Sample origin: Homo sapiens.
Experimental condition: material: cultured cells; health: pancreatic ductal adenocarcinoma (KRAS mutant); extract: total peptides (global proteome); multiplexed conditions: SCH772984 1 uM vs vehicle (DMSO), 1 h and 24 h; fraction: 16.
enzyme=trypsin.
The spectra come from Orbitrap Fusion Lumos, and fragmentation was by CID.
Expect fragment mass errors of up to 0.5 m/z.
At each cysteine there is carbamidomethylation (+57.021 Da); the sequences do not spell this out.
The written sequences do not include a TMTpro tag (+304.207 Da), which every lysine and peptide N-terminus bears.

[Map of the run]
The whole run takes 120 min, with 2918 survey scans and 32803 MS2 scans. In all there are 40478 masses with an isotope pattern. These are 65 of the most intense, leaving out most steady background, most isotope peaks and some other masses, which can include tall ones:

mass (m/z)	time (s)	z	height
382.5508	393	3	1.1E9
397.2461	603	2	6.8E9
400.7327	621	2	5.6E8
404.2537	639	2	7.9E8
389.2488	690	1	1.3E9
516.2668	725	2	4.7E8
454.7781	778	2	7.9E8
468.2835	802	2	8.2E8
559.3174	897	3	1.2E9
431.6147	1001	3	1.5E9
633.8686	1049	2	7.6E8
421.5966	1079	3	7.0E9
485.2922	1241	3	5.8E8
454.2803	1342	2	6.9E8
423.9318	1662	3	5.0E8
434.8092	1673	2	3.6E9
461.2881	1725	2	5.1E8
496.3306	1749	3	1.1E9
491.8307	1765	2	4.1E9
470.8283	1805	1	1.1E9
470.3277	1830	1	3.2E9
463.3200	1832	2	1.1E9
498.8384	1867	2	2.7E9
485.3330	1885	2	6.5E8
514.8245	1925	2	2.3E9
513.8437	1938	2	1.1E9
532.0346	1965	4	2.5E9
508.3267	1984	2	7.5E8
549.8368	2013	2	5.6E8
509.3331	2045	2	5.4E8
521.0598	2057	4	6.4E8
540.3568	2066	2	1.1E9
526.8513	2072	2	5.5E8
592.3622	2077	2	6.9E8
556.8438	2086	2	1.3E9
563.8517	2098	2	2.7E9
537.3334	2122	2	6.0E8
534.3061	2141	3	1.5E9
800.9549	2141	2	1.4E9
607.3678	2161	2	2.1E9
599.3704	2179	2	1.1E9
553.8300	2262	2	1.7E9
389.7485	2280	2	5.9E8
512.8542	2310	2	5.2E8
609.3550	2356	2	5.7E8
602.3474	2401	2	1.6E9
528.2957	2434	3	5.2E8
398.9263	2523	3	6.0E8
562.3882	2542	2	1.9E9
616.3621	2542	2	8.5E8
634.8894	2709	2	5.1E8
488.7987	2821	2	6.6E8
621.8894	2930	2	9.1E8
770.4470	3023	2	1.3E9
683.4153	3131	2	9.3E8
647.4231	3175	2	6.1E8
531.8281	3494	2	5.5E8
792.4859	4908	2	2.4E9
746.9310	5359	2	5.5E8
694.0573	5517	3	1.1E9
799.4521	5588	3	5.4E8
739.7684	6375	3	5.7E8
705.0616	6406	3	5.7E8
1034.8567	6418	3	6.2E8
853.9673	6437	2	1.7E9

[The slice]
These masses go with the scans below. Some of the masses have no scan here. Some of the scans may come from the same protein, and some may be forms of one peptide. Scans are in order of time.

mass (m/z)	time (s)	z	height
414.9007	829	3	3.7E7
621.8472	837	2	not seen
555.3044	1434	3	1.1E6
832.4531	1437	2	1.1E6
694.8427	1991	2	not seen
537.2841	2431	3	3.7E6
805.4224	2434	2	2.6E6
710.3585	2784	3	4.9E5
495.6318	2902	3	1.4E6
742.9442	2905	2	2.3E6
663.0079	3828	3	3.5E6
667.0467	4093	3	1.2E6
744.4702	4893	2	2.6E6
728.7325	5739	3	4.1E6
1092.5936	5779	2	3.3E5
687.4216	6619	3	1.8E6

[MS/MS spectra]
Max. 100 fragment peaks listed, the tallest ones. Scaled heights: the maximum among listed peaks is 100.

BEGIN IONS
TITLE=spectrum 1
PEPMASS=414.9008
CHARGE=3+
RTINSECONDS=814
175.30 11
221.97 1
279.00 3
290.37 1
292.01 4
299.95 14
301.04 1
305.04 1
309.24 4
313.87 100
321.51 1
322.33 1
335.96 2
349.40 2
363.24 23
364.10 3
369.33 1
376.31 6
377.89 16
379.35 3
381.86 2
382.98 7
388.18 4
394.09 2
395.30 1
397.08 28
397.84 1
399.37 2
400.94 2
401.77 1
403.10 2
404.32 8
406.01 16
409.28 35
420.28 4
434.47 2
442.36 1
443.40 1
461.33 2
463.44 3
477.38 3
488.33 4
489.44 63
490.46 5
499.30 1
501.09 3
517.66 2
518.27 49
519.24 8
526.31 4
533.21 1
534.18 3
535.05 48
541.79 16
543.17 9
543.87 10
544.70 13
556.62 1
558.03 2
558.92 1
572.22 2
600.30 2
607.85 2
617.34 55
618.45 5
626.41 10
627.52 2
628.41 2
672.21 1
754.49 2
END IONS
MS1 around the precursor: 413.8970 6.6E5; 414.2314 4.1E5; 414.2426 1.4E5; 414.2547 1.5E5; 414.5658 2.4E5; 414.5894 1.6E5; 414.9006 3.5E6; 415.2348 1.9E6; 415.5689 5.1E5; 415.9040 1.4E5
Interpretation: ALHVNNDR (confident, 99%)
Source protein: Pre-mRNA-processing-splicing factor 8 (PRPF8, Q6P2Q9)
Annotated peaks: {"y1": 175.30, "y3": 404.32, "y4": 518.27, "y5": 617.34, "y5++": 309.24, "y6++": 377.89, "b1": 376.31, "b2": 489.44, "b3": 626.41, "b3++": 313.87, "b4++": 363.24, "b5++": 420.28, "b6++": 477.38, "b7++": 535.05, "precursor-H2O+++": 409.28, "b2 iso1": 490.46, "y4 iso1": 519.24, "y5 iso1": 618.45, "b3 iso1": 627.52}

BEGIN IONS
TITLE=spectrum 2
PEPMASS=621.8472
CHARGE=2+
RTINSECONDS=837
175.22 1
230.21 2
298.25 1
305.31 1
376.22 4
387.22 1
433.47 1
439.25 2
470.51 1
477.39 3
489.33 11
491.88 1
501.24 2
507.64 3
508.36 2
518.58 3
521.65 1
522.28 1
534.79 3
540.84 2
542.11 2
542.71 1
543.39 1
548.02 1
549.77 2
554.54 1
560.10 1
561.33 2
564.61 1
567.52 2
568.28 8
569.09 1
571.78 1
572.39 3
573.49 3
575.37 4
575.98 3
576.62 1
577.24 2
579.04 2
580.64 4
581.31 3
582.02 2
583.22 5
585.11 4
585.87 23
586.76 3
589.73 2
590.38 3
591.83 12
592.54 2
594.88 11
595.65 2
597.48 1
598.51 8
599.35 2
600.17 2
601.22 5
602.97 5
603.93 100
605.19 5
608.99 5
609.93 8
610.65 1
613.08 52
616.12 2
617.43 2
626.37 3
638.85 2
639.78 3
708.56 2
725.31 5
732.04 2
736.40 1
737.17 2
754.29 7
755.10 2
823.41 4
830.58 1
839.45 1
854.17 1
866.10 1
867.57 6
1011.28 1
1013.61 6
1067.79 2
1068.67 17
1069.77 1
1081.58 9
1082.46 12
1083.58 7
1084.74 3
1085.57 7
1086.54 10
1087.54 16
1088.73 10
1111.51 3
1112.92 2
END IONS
Same neutral mass as scan 1, in a different charge state and at about the same time. Shared peaks include that scan's b1, b2 and b3.
Interpretation: ALHVNNDR (confident, 99%)
Source protein: Pre-mRNA-processing-splicing factor 8 (PRPF8, Q6P2Q9)
Annotated peaks: {"y6": 754.29, "y7": 867.57, "b1": 376.22, "b2": 489.33, "b3": 626.37, "b4": 725.31, "b7": 1068.67, "a3": 598.51, "precursor-H2O++": 613.08, "y6 iso1": 755.10, "b7 iso1": 1069.77}

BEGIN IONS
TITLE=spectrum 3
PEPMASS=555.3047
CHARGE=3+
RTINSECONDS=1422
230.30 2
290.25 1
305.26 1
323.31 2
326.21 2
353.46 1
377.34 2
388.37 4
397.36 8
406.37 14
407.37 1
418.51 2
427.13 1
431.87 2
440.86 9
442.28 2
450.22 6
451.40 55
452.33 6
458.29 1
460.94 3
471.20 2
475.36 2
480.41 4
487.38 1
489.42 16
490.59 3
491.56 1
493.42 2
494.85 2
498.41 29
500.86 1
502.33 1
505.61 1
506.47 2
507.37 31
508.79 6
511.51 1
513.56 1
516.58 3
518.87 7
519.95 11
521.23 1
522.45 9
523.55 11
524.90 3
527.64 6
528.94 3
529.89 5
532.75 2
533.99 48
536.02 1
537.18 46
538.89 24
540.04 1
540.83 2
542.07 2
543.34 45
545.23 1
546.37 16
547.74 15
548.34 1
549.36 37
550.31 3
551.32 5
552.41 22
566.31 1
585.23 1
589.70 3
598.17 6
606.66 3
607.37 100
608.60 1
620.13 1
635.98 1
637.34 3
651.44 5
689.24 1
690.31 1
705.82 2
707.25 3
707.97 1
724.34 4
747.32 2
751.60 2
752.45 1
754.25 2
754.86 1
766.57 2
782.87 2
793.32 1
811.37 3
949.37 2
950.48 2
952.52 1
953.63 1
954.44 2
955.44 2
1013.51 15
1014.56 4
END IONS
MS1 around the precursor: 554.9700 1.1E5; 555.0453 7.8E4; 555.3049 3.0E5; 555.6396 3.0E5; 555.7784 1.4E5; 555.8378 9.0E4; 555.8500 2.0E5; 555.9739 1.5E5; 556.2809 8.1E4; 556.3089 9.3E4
Interpretation: TSGSSSSDVTK (confident, 99%)
Source protein: Cytospin-B (SPECC1, Q5M775)
Annotated peaks: {"y1": 451.40, "y2": 552.41, "y3": 651.44, "b2": 493.42, "b4": 637.34, "b5": 724.34, "b6": 811.37, "b8": 1013.51, "b8++": 507.37, "b10++": 607.37, "b7-H2O++": 440.86, "b8-H2O++": 498.41, "b9-H2O++": 547.74, "a3": 522.45, "b1 or b6++": 406.37, "precursor-H2O+++": 549.36, "y1 iso1": 452.33, "b8 iso1": 1014.56}

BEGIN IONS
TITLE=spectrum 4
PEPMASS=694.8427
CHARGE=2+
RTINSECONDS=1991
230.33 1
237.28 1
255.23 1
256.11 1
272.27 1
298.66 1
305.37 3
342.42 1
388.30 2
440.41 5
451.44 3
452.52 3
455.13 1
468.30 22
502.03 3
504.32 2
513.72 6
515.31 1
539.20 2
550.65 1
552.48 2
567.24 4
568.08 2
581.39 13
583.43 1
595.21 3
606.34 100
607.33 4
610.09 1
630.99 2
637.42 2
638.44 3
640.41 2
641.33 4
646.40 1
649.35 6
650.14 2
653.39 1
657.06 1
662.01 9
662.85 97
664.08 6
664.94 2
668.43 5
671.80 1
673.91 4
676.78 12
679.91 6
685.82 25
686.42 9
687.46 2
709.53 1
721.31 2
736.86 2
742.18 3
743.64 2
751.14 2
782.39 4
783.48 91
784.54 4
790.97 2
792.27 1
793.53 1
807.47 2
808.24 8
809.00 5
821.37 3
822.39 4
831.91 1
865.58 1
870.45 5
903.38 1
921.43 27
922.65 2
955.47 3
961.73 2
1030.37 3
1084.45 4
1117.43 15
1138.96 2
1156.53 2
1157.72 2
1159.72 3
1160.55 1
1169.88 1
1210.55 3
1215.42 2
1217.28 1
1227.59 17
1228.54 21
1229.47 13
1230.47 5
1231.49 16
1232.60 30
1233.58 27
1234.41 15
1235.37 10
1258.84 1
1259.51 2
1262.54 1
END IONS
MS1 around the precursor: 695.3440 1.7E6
Interpretation: YLSDSCSPR (confident, 99%)
Source protein: Conserved oligomeric Golgi complex subunit 7 (COG7, P83436)
Annotated peaks: {"y5": 606.34, "y8": 921.43, "b1": 468.30, "b2": 581.39, "b3": 668.43, "b4": 783.48, "b5": 870.45, "b6": 1030.37, "b7": 1117.43, "a1": 440.41, "a3": 640.41, "precursor-H2O++": 685.82, "y5 iso1": 607.33, "b4 iso1": 784.54}

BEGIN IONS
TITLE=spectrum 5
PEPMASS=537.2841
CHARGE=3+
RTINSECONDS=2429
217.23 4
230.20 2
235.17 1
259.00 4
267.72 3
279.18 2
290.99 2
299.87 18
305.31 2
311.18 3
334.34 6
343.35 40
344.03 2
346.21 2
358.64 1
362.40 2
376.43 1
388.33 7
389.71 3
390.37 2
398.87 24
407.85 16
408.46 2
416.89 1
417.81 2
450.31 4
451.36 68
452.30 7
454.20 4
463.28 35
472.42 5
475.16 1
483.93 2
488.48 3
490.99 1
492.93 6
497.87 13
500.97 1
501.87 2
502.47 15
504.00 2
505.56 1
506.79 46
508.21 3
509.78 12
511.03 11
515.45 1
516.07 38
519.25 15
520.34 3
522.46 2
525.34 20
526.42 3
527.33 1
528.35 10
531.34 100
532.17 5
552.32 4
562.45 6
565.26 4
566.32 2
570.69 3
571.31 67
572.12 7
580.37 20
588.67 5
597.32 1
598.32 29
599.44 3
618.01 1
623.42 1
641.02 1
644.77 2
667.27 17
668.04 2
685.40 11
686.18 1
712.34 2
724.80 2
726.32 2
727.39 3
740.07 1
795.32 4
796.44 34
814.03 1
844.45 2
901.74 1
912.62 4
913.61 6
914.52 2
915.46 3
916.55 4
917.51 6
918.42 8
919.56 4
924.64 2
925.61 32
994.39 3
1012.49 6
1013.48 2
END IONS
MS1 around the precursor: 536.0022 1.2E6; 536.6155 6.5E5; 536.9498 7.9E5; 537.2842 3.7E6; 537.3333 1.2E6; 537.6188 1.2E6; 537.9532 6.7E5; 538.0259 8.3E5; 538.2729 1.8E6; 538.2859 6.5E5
Interpretation: ASGFEESM(ox)K (confident, 99%)
Source protein: Pre-mRNA-processing-splicing factor 8 (PRPF8, Q6P2Q9)
Annotated peaks: {"y1": 451.36, "y2": 598.32, "y2++": 299.87, "y3": 685.40, "y3++": 343.35, "y4++": 407.85, "y5++": 472.42, "b5": 796.44, "b6": 925.61, "b7": 1012.49, "b7++": 506.79, "b7-H2O++": 497.87, "b8-H2O++": 571.31, "b5++ or y4-H2O++": 398.87, "b2 or b6++": 463.28, "y2-H2O or b8++": 580.37, "b4 or y3-H2O": 667.27, "precursor-H2O+++": 531.34, "y1 iso1": 452.30, "y2 iso1": 599.44, "b7 iso1": 1013.48}

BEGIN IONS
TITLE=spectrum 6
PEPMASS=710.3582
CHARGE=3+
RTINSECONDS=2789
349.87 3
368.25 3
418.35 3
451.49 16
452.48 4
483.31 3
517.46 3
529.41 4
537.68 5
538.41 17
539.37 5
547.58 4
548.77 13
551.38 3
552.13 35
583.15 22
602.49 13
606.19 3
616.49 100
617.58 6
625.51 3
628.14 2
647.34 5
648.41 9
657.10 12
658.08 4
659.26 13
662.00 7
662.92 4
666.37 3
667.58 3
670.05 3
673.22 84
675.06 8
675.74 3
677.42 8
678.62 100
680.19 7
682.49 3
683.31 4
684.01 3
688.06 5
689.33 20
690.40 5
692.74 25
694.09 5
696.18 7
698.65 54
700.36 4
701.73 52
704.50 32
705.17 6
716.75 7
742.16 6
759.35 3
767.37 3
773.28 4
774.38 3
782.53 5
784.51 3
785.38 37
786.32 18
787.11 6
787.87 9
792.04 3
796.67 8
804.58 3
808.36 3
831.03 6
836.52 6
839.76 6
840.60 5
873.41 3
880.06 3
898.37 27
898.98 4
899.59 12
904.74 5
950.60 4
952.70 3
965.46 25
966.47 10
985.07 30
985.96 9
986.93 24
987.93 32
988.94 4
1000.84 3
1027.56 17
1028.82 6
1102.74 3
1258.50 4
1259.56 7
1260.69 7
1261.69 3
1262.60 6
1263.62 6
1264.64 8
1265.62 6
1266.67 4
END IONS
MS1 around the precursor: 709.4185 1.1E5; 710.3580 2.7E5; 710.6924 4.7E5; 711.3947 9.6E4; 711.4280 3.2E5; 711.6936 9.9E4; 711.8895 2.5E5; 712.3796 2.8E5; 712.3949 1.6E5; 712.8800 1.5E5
Interpretation: GGSCGLEHELSCSK (confident, 99%)
Source protein: Protein phosphatase 1 regulatory subunit 37 (PPP1R37, O75864)
Annotated peaks: {"y1": 451.49, "y2": 538.41, "y3": 698.65, "y4": 785.38, "y5": 898.37, "y6": 1027.56, "y7++": 583.15, "b4": 666.37, "b6": 836.52, "b7": 965.46, "b8++": 552.13, "b9++": 616.49, "b10++": 673.22, "b4-H2O": 648.41, "y1 iso1": 452.48, "y2 iso1": 539.37, "y4 iso1": 786.32, "b7 iso1": 966.47}

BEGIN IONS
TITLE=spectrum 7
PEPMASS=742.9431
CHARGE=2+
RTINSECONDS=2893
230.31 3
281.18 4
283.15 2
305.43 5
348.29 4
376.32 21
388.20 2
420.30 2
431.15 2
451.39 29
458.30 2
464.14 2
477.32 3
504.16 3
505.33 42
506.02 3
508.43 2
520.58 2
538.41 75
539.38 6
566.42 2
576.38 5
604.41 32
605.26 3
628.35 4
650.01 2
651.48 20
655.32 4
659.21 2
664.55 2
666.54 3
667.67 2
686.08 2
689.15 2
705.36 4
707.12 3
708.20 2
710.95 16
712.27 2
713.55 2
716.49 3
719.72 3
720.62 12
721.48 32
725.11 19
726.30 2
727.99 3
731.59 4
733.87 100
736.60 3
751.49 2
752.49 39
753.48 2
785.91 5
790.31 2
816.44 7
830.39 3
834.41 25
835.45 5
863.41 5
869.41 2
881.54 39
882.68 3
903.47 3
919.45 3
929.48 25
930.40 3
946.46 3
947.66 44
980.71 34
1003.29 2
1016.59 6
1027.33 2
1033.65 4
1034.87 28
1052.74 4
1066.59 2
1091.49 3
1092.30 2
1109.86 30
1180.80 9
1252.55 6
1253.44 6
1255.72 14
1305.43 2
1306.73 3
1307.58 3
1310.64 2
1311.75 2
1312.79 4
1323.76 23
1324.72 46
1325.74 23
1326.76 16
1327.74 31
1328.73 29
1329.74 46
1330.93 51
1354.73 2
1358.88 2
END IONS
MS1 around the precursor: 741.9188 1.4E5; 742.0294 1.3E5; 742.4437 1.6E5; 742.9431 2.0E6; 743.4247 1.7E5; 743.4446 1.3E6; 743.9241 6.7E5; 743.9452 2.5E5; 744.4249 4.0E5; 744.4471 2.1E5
Interpretation: AEVETISK (confident, 99%)
Source protein: Gasdermin-D (GSDMD, P57764)
Annotated peaks: {"y1": 451.39, "y2": 538.41, "y3": 651.48, "y4": 752.49, "y5": 881.54, "y6": 980.71, "y7": 1109.86, "b1": 376.32, "b2": 505.33, "b3": 604.41, "b5": 834.41, "b6": 947.66, "b7": 1034.87, "b5-H2O": 816.44, "b6-H2O": 929.48, "b7-H2O": 1016.59, "a1": 348.29, "a2": 477.32, "a3": 576.38, "precursor-H2O++": 733.87, "y2 iso1": 539.38, "b3 iso1": 605.26, "y4 iso1": 753.48, "b5 iso1": 835.45, "y5 iso1": 882.68, "b6-H2O iso1": 930.40}

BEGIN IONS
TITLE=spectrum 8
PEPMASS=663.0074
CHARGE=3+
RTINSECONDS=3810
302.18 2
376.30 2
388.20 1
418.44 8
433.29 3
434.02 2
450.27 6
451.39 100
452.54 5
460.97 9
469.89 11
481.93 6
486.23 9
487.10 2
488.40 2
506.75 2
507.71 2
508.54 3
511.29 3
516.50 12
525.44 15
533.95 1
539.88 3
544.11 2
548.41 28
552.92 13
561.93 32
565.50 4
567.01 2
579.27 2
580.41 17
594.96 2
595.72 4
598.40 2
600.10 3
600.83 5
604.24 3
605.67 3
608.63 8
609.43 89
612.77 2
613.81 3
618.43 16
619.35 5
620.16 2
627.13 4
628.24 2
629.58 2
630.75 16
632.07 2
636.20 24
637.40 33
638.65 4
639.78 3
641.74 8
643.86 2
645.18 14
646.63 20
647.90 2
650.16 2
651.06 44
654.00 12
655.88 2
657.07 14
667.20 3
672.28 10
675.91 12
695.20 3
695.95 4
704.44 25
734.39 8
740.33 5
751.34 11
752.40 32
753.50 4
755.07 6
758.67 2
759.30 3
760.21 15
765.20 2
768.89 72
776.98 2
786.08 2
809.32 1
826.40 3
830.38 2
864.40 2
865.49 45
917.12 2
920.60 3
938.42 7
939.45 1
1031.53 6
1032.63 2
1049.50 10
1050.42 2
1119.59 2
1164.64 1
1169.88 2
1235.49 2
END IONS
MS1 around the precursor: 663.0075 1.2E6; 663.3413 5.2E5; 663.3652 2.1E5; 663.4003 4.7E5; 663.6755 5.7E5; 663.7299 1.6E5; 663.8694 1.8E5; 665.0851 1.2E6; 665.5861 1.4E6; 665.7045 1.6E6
Interpretation: IM(ox)ADNPSWDGEK (confident, 99%)
Source protein: Pre-mRNA-processing-splicing factor 8 (PRPF8, Q6P2Q9)
Annotated peaks: {"y1": 451.39, "y2": 580.41, "y3": 637.40, "y4": 752.40, "y5": 938.42, "y5++": 469.89, "y7++": 561.93, "b1": 418.44, "b4": 751.34, "b5": 865.49, "b6++": 481.93, "b7": 1049.50, "b7++": 525.44, "b9++": 675.91, "b10++": 704.44, "b11++": 768.89, "y7-H2O++": 552.92, "b7-H2O": 1031.53, "b7-H2O++": 516.50, "b8-H2O++": 609.43, "b8++ or b3-H2O": 618.43, "precursor-H2O+++": 657.07, "y1 iso1": 452.54, "y4 iso1": 753.50, "y5 iso1": 939.45, "b7-H2O iso1": 1032.63, "b7 iso1": 1050.42}

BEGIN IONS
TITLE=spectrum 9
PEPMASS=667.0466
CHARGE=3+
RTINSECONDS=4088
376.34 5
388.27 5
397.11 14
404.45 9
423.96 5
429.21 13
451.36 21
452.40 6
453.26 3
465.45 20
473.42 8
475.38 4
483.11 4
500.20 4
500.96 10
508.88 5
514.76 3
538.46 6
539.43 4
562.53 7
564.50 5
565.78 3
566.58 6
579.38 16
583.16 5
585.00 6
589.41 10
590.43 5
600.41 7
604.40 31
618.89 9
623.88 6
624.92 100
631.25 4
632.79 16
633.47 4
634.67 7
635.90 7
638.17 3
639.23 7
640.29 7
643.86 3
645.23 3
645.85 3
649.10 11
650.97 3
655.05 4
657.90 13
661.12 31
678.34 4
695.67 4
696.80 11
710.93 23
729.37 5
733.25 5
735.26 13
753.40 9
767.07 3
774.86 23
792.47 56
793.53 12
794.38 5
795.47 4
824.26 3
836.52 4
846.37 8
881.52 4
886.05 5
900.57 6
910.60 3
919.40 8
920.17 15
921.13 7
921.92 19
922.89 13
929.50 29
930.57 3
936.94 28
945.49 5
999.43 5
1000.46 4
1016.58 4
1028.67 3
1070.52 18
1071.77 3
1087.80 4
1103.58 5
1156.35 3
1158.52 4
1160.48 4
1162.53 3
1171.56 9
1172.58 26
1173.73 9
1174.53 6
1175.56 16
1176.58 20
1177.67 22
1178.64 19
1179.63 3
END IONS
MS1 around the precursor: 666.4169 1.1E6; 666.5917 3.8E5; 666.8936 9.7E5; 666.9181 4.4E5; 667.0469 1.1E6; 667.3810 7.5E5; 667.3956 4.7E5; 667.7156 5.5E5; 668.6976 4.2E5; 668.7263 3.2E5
Interpretation: FATEFVAHGGVQK (confident, 99%)
Source protein: DDB1- and CUL4-associated factor 1 (DCAF1, Q9Y4B6)
Annotated peaks: {"y1": 451.36, "y2": 579.38, "y3": 678.34, "y5": 792.47, "y6": 929.50, "y6++": 465.45, "y7++": 500.96, "b4": 753.40, "b6": 999.43, "b7": 1070.52, "b8++": 604.40, "b9++": 632.79, "b11++": 710.93, "b12++ or y12++": 774.86, "y5 iso1": 793.53, "y6 iso1": 930.57}

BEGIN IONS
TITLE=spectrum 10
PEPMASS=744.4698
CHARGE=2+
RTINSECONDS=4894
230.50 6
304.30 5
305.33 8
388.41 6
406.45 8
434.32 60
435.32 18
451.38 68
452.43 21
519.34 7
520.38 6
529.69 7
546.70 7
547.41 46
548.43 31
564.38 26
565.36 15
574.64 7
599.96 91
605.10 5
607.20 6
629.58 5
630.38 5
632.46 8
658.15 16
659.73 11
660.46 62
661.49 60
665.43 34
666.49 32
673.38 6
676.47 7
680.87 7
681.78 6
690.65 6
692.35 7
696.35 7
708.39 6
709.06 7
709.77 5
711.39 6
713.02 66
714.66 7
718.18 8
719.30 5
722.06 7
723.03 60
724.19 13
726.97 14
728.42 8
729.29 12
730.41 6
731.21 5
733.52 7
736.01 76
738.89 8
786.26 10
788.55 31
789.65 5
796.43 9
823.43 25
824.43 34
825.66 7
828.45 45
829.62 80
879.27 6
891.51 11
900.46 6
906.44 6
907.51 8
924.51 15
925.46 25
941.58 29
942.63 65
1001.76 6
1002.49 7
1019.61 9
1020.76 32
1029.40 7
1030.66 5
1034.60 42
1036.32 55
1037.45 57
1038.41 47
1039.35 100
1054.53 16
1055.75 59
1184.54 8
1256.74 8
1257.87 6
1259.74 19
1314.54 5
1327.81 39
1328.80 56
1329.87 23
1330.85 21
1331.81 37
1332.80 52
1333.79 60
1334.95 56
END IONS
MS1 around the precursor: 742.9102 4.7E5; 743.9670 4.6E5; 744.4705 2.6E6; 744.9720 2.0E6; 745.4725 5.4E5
Interpretation: EILYTLK (tentative, 55%); else EIIYTLK (tentative, 45%)
Source protein: Conserved oligomeric Golgi complex subunit 7 (COG7, P83436) (or a close relative)
Annotated peaks (top candidate): {"y1": 451.38, "y2": 564.38, "y3": 665.43, "y4": 828.45, "y5": 941.58, "b1": 434.32, "b2": 547.41, "b3": 660.46, "b4": 823.43, "b5": 924.51, "b6-H2O": 1019.61, "a2": 519.34, "a3": 632.46, "b1 iso1": 435.32, "y1 iso1": 452.43}

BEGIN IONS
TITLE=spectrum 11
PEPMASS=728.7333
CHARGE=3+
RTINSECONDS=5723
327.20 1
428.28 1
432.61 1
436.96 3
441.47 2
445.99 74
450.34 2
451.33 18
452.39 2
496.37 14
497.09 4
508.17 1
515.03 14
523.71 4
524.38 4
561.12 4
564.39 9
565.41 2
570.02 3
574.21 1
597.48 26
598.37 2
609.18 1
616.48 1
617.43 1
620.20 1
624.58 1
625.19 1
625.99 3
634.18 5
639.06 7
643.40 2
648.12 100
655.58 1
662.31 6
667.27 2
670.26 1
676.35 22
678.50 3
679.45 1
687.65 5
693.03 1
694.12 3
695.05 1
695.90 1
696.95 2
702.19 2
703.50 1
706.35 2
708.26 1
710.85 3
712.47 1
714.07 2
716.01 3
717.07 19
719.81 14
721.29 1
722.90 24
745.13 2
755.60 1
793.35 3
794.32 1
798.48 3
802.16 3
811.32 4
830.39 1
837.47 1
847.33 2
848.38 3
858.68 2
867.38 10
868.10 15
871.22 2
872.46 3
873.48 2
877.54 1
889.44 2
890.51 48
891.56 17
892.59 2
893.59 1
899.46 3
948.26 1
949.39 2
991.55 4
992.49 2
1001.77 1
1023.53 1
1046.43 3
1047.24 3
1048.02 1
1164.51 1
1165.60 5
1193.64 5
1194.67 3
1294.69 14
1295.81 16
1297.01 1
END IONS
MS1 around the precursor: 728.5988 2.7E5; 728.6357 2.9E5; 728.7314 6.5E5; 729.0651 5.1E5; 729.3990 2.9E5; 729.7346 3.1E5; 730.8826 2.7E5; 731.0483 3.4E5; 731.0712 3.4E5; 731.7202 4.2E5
Interpretation: TGTAYTFFTPNN(deam)IK (leaning, 70%); else TGTAYTFFTPN(deam)NIK (doubtful, 20%)
Source protein: Probable ATP-dependent RNA helicase DDX5 (DDX5, P17844)
Annotated peaks (top candidate): {"y1": 451.33, "y4": 793.35, "y5": 890.51, "y5++": 445.99, "y6": 991.55, "y6++": 496.37, "y7++": 570.02, "y8++": 643.40, "y9++": 694.12, "b5": 798.48, "b6": 899.46, "b7": 1046.43, "b8": 1193.64, "b8++": 597.48, "b9": 1294.69, "b9++": 648.12, "b13++": 867.38, "b7-H2O++": 515.03, "y2 or b3": 564.39, "precursor-H2O+++": 722.90, "y1 iso1": 452.39, "y4 iso1": 794.32, "y5 iso1": 891.56, "y6 iso1": 992.49, "b8 iso1": 1194.67}

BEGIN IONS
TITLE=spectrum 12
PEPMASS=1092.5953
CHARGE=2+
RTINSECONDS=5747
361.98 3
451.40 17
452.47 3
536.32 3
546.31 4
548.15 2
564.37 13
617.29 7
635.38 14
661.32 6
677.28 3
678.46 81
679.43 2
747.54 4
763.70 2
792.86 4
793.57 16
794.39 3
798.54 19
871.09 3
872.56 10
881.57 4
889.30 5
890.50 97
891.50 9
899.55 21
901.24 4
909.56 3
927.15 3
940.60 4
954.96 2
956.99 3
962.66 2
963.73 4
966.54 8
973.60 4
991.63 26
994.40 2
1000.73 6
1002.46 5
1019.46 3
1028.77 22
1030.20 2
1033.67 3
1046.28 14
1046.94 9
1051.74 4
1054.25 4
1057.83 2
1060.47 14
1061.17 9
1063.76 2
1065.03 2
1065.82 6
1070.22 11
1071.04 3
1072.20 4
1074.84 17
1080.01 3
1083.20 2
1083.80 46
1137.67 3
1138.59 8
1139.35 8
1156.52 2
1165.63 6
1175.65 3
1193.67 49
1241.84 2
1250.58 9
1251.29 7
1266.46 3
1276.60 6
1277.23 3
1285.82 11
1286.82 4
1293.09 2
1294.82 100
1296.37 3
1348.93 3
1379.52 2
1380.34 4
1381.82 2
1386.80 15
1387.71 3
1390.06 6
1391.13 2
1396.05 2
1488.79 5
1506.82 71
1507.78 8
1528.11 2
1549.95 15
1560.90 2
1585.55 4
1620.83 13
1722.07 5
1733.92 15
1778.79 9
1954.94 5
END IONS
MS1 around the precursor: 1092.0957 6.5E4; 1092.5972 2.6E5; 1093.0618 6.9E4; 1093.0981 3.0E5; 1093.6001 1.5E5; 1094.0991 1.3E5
Interpretation: TGTAYTFFTPN(deam)NIK (confident, 98%)
Source protein: Probable ATP-dependent RNA helicase DDX5 (DDX5, P17844)
Annotated peaks: {"y1": 451.40, "y3": 678.46, "y4": 793.57, "y5": 890.50, "y6": 991.63, "y7": 1138.59, "y8": 1285.82, "y9": 1386.80, "y10": 1549.95, "y12": 1722.07, "y13": 1778.79, "b4": 635.38, "b5": 798.54, "b6": 899.55, "b8": 1193.67, "b9": 1294.82, "b11": 1506.82, "b13": 1733.92, "y5-H2O": 872.56, "y6-H2O": 973.60, "b6-H2O": 881.57, "b8-H2O": 1175.65, "b11-H2O": 1488.79, "a3": 536.32, "a8": 1165.63, "b3 or y2": 564.37, "b12 or y11": 1620.83, "precursor-H2O++": 1083.80, "y1 iso1": 452.47, "y3 iso1": 679.43, "y4 iso1": 794.39, "y5 iso1": 891.50, "y8 iso1": 1286.82, "y9 iso1": 1387.71, "b11 iso1": 1507.78}

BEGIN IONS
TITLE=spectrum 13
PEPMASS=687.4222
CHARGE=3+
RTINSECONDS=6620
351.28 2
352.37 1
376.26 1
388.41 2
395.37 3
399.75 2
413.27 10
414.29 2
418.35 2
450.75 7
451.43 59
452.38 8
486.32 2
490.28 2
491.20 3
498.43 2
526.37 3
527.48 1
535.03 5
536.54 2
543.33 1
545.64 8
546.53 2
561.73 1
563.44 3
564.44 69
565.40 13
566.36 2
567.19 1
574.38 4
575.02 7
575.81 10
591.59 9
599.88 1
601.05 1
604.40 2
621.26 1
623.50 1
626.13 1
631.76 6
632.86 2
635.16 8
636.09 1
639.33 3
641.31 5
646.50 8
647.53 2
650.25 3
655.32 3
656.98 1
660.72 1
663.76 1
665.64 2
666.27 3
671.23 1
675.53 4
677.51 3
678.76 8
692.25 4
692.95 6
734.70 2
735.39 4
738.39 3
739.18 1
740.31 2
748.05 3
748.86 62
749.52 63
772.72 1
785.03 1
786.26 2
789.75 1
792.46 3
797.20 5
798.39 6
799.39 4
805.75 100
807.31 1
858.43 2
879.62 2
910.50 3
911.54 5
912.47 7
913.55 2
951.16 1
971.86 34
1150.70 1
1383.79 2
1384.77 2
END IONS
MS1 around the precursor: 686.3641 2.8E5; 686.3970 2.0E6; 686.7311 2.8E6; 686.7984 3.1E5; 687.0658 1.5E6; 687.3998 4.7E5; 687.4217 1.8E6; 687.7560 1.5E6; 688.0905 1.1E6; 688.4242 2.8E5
Interpretation: LDLPDLPLSDILK (confident, 99%)
Source protein: Cytospin-B (SPECC1, Q5M775)
Annotated peaks: {"y1": 451.43, "y2": 564.44, "y3": 677.51, "y4": 792.46, "y7++": 545.64, "b3": 646.50, "b6": 971.86, "b7++": 535.03, "b8++": 591.59, "b9++": 635.16, "b10": 1383.79, "b11++": 748.86, "b12++": 805.75, "y1 iso1": 452.38, "y2 iso1": 565.40, "b3 iso1": 647.53, "b10 iso1": 1384.77}

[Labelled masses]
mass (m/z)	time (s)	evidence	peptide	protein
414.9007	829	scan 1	ALHVNNDR	PRPF8
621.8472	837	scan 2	ALHVNNDR	PRPF8
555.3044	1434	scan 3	TSGSSSSDVTK	SPECC1
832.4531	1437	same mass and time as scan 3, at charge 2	TSGSSSSDVTK	SPECC1
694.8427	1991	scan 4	YLSDSCSPR	COG7
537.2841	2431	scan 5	ASGFEESM(ox)K	PRPF8
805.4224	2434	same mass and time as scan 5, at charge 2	ASGFEESM(ox)K	PRPF8
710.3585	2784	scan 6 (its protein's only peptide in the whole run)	GGSCGLEHELSCSK	PPP1R37 (rests on one peptide)
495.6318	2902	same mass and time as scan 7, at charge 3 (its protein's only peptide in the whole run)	AEVETISK	GSDMD (rests on one peptide)
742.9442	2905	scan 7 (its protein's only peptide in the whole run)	AEVETISK	GSDMD (rests on one peptide)
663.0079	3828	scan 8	IM(ox)ADNPSWDGEK	PRPF8
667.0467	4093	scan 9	FATEFVAHGGVQK	DCAF1
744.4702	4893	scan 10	EILYTLK (I or L uncertain)	COG7 (or a close relative)
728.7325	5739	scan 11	TGTAYTFFTPNN(deam)IK (site uncertain)	DDX5
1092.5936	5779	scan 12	TGTAYTFFTPN(deam)NIK	DDX5
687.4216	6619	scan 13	LDLPDLPLSDILK	SPECC1

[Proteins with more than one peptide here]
- Scans 1, 2, 5 and 8: 3 peptides of Pre-mRNA-processing-splicing factor 8 (PRPF8, Q6P2Q9). These scans cover residues 1506-1514, 1942-1949 and 2199-2210 of its 2335 residues.
- Scans 3 and 13: 2 peptides of Cytospin-B (SPECC1, Q5M775). These scans cover residues 311-321 and 885-897 of its 1068 residues.
- Scans 4 and 10: 2 peptides of Conserved oligomeric Golgi complex subunit 7 (COG7, P83436). These scans cover residues 500-508 and 548-554 of its 770 residues. 1 of the peptides could also come from a close relative.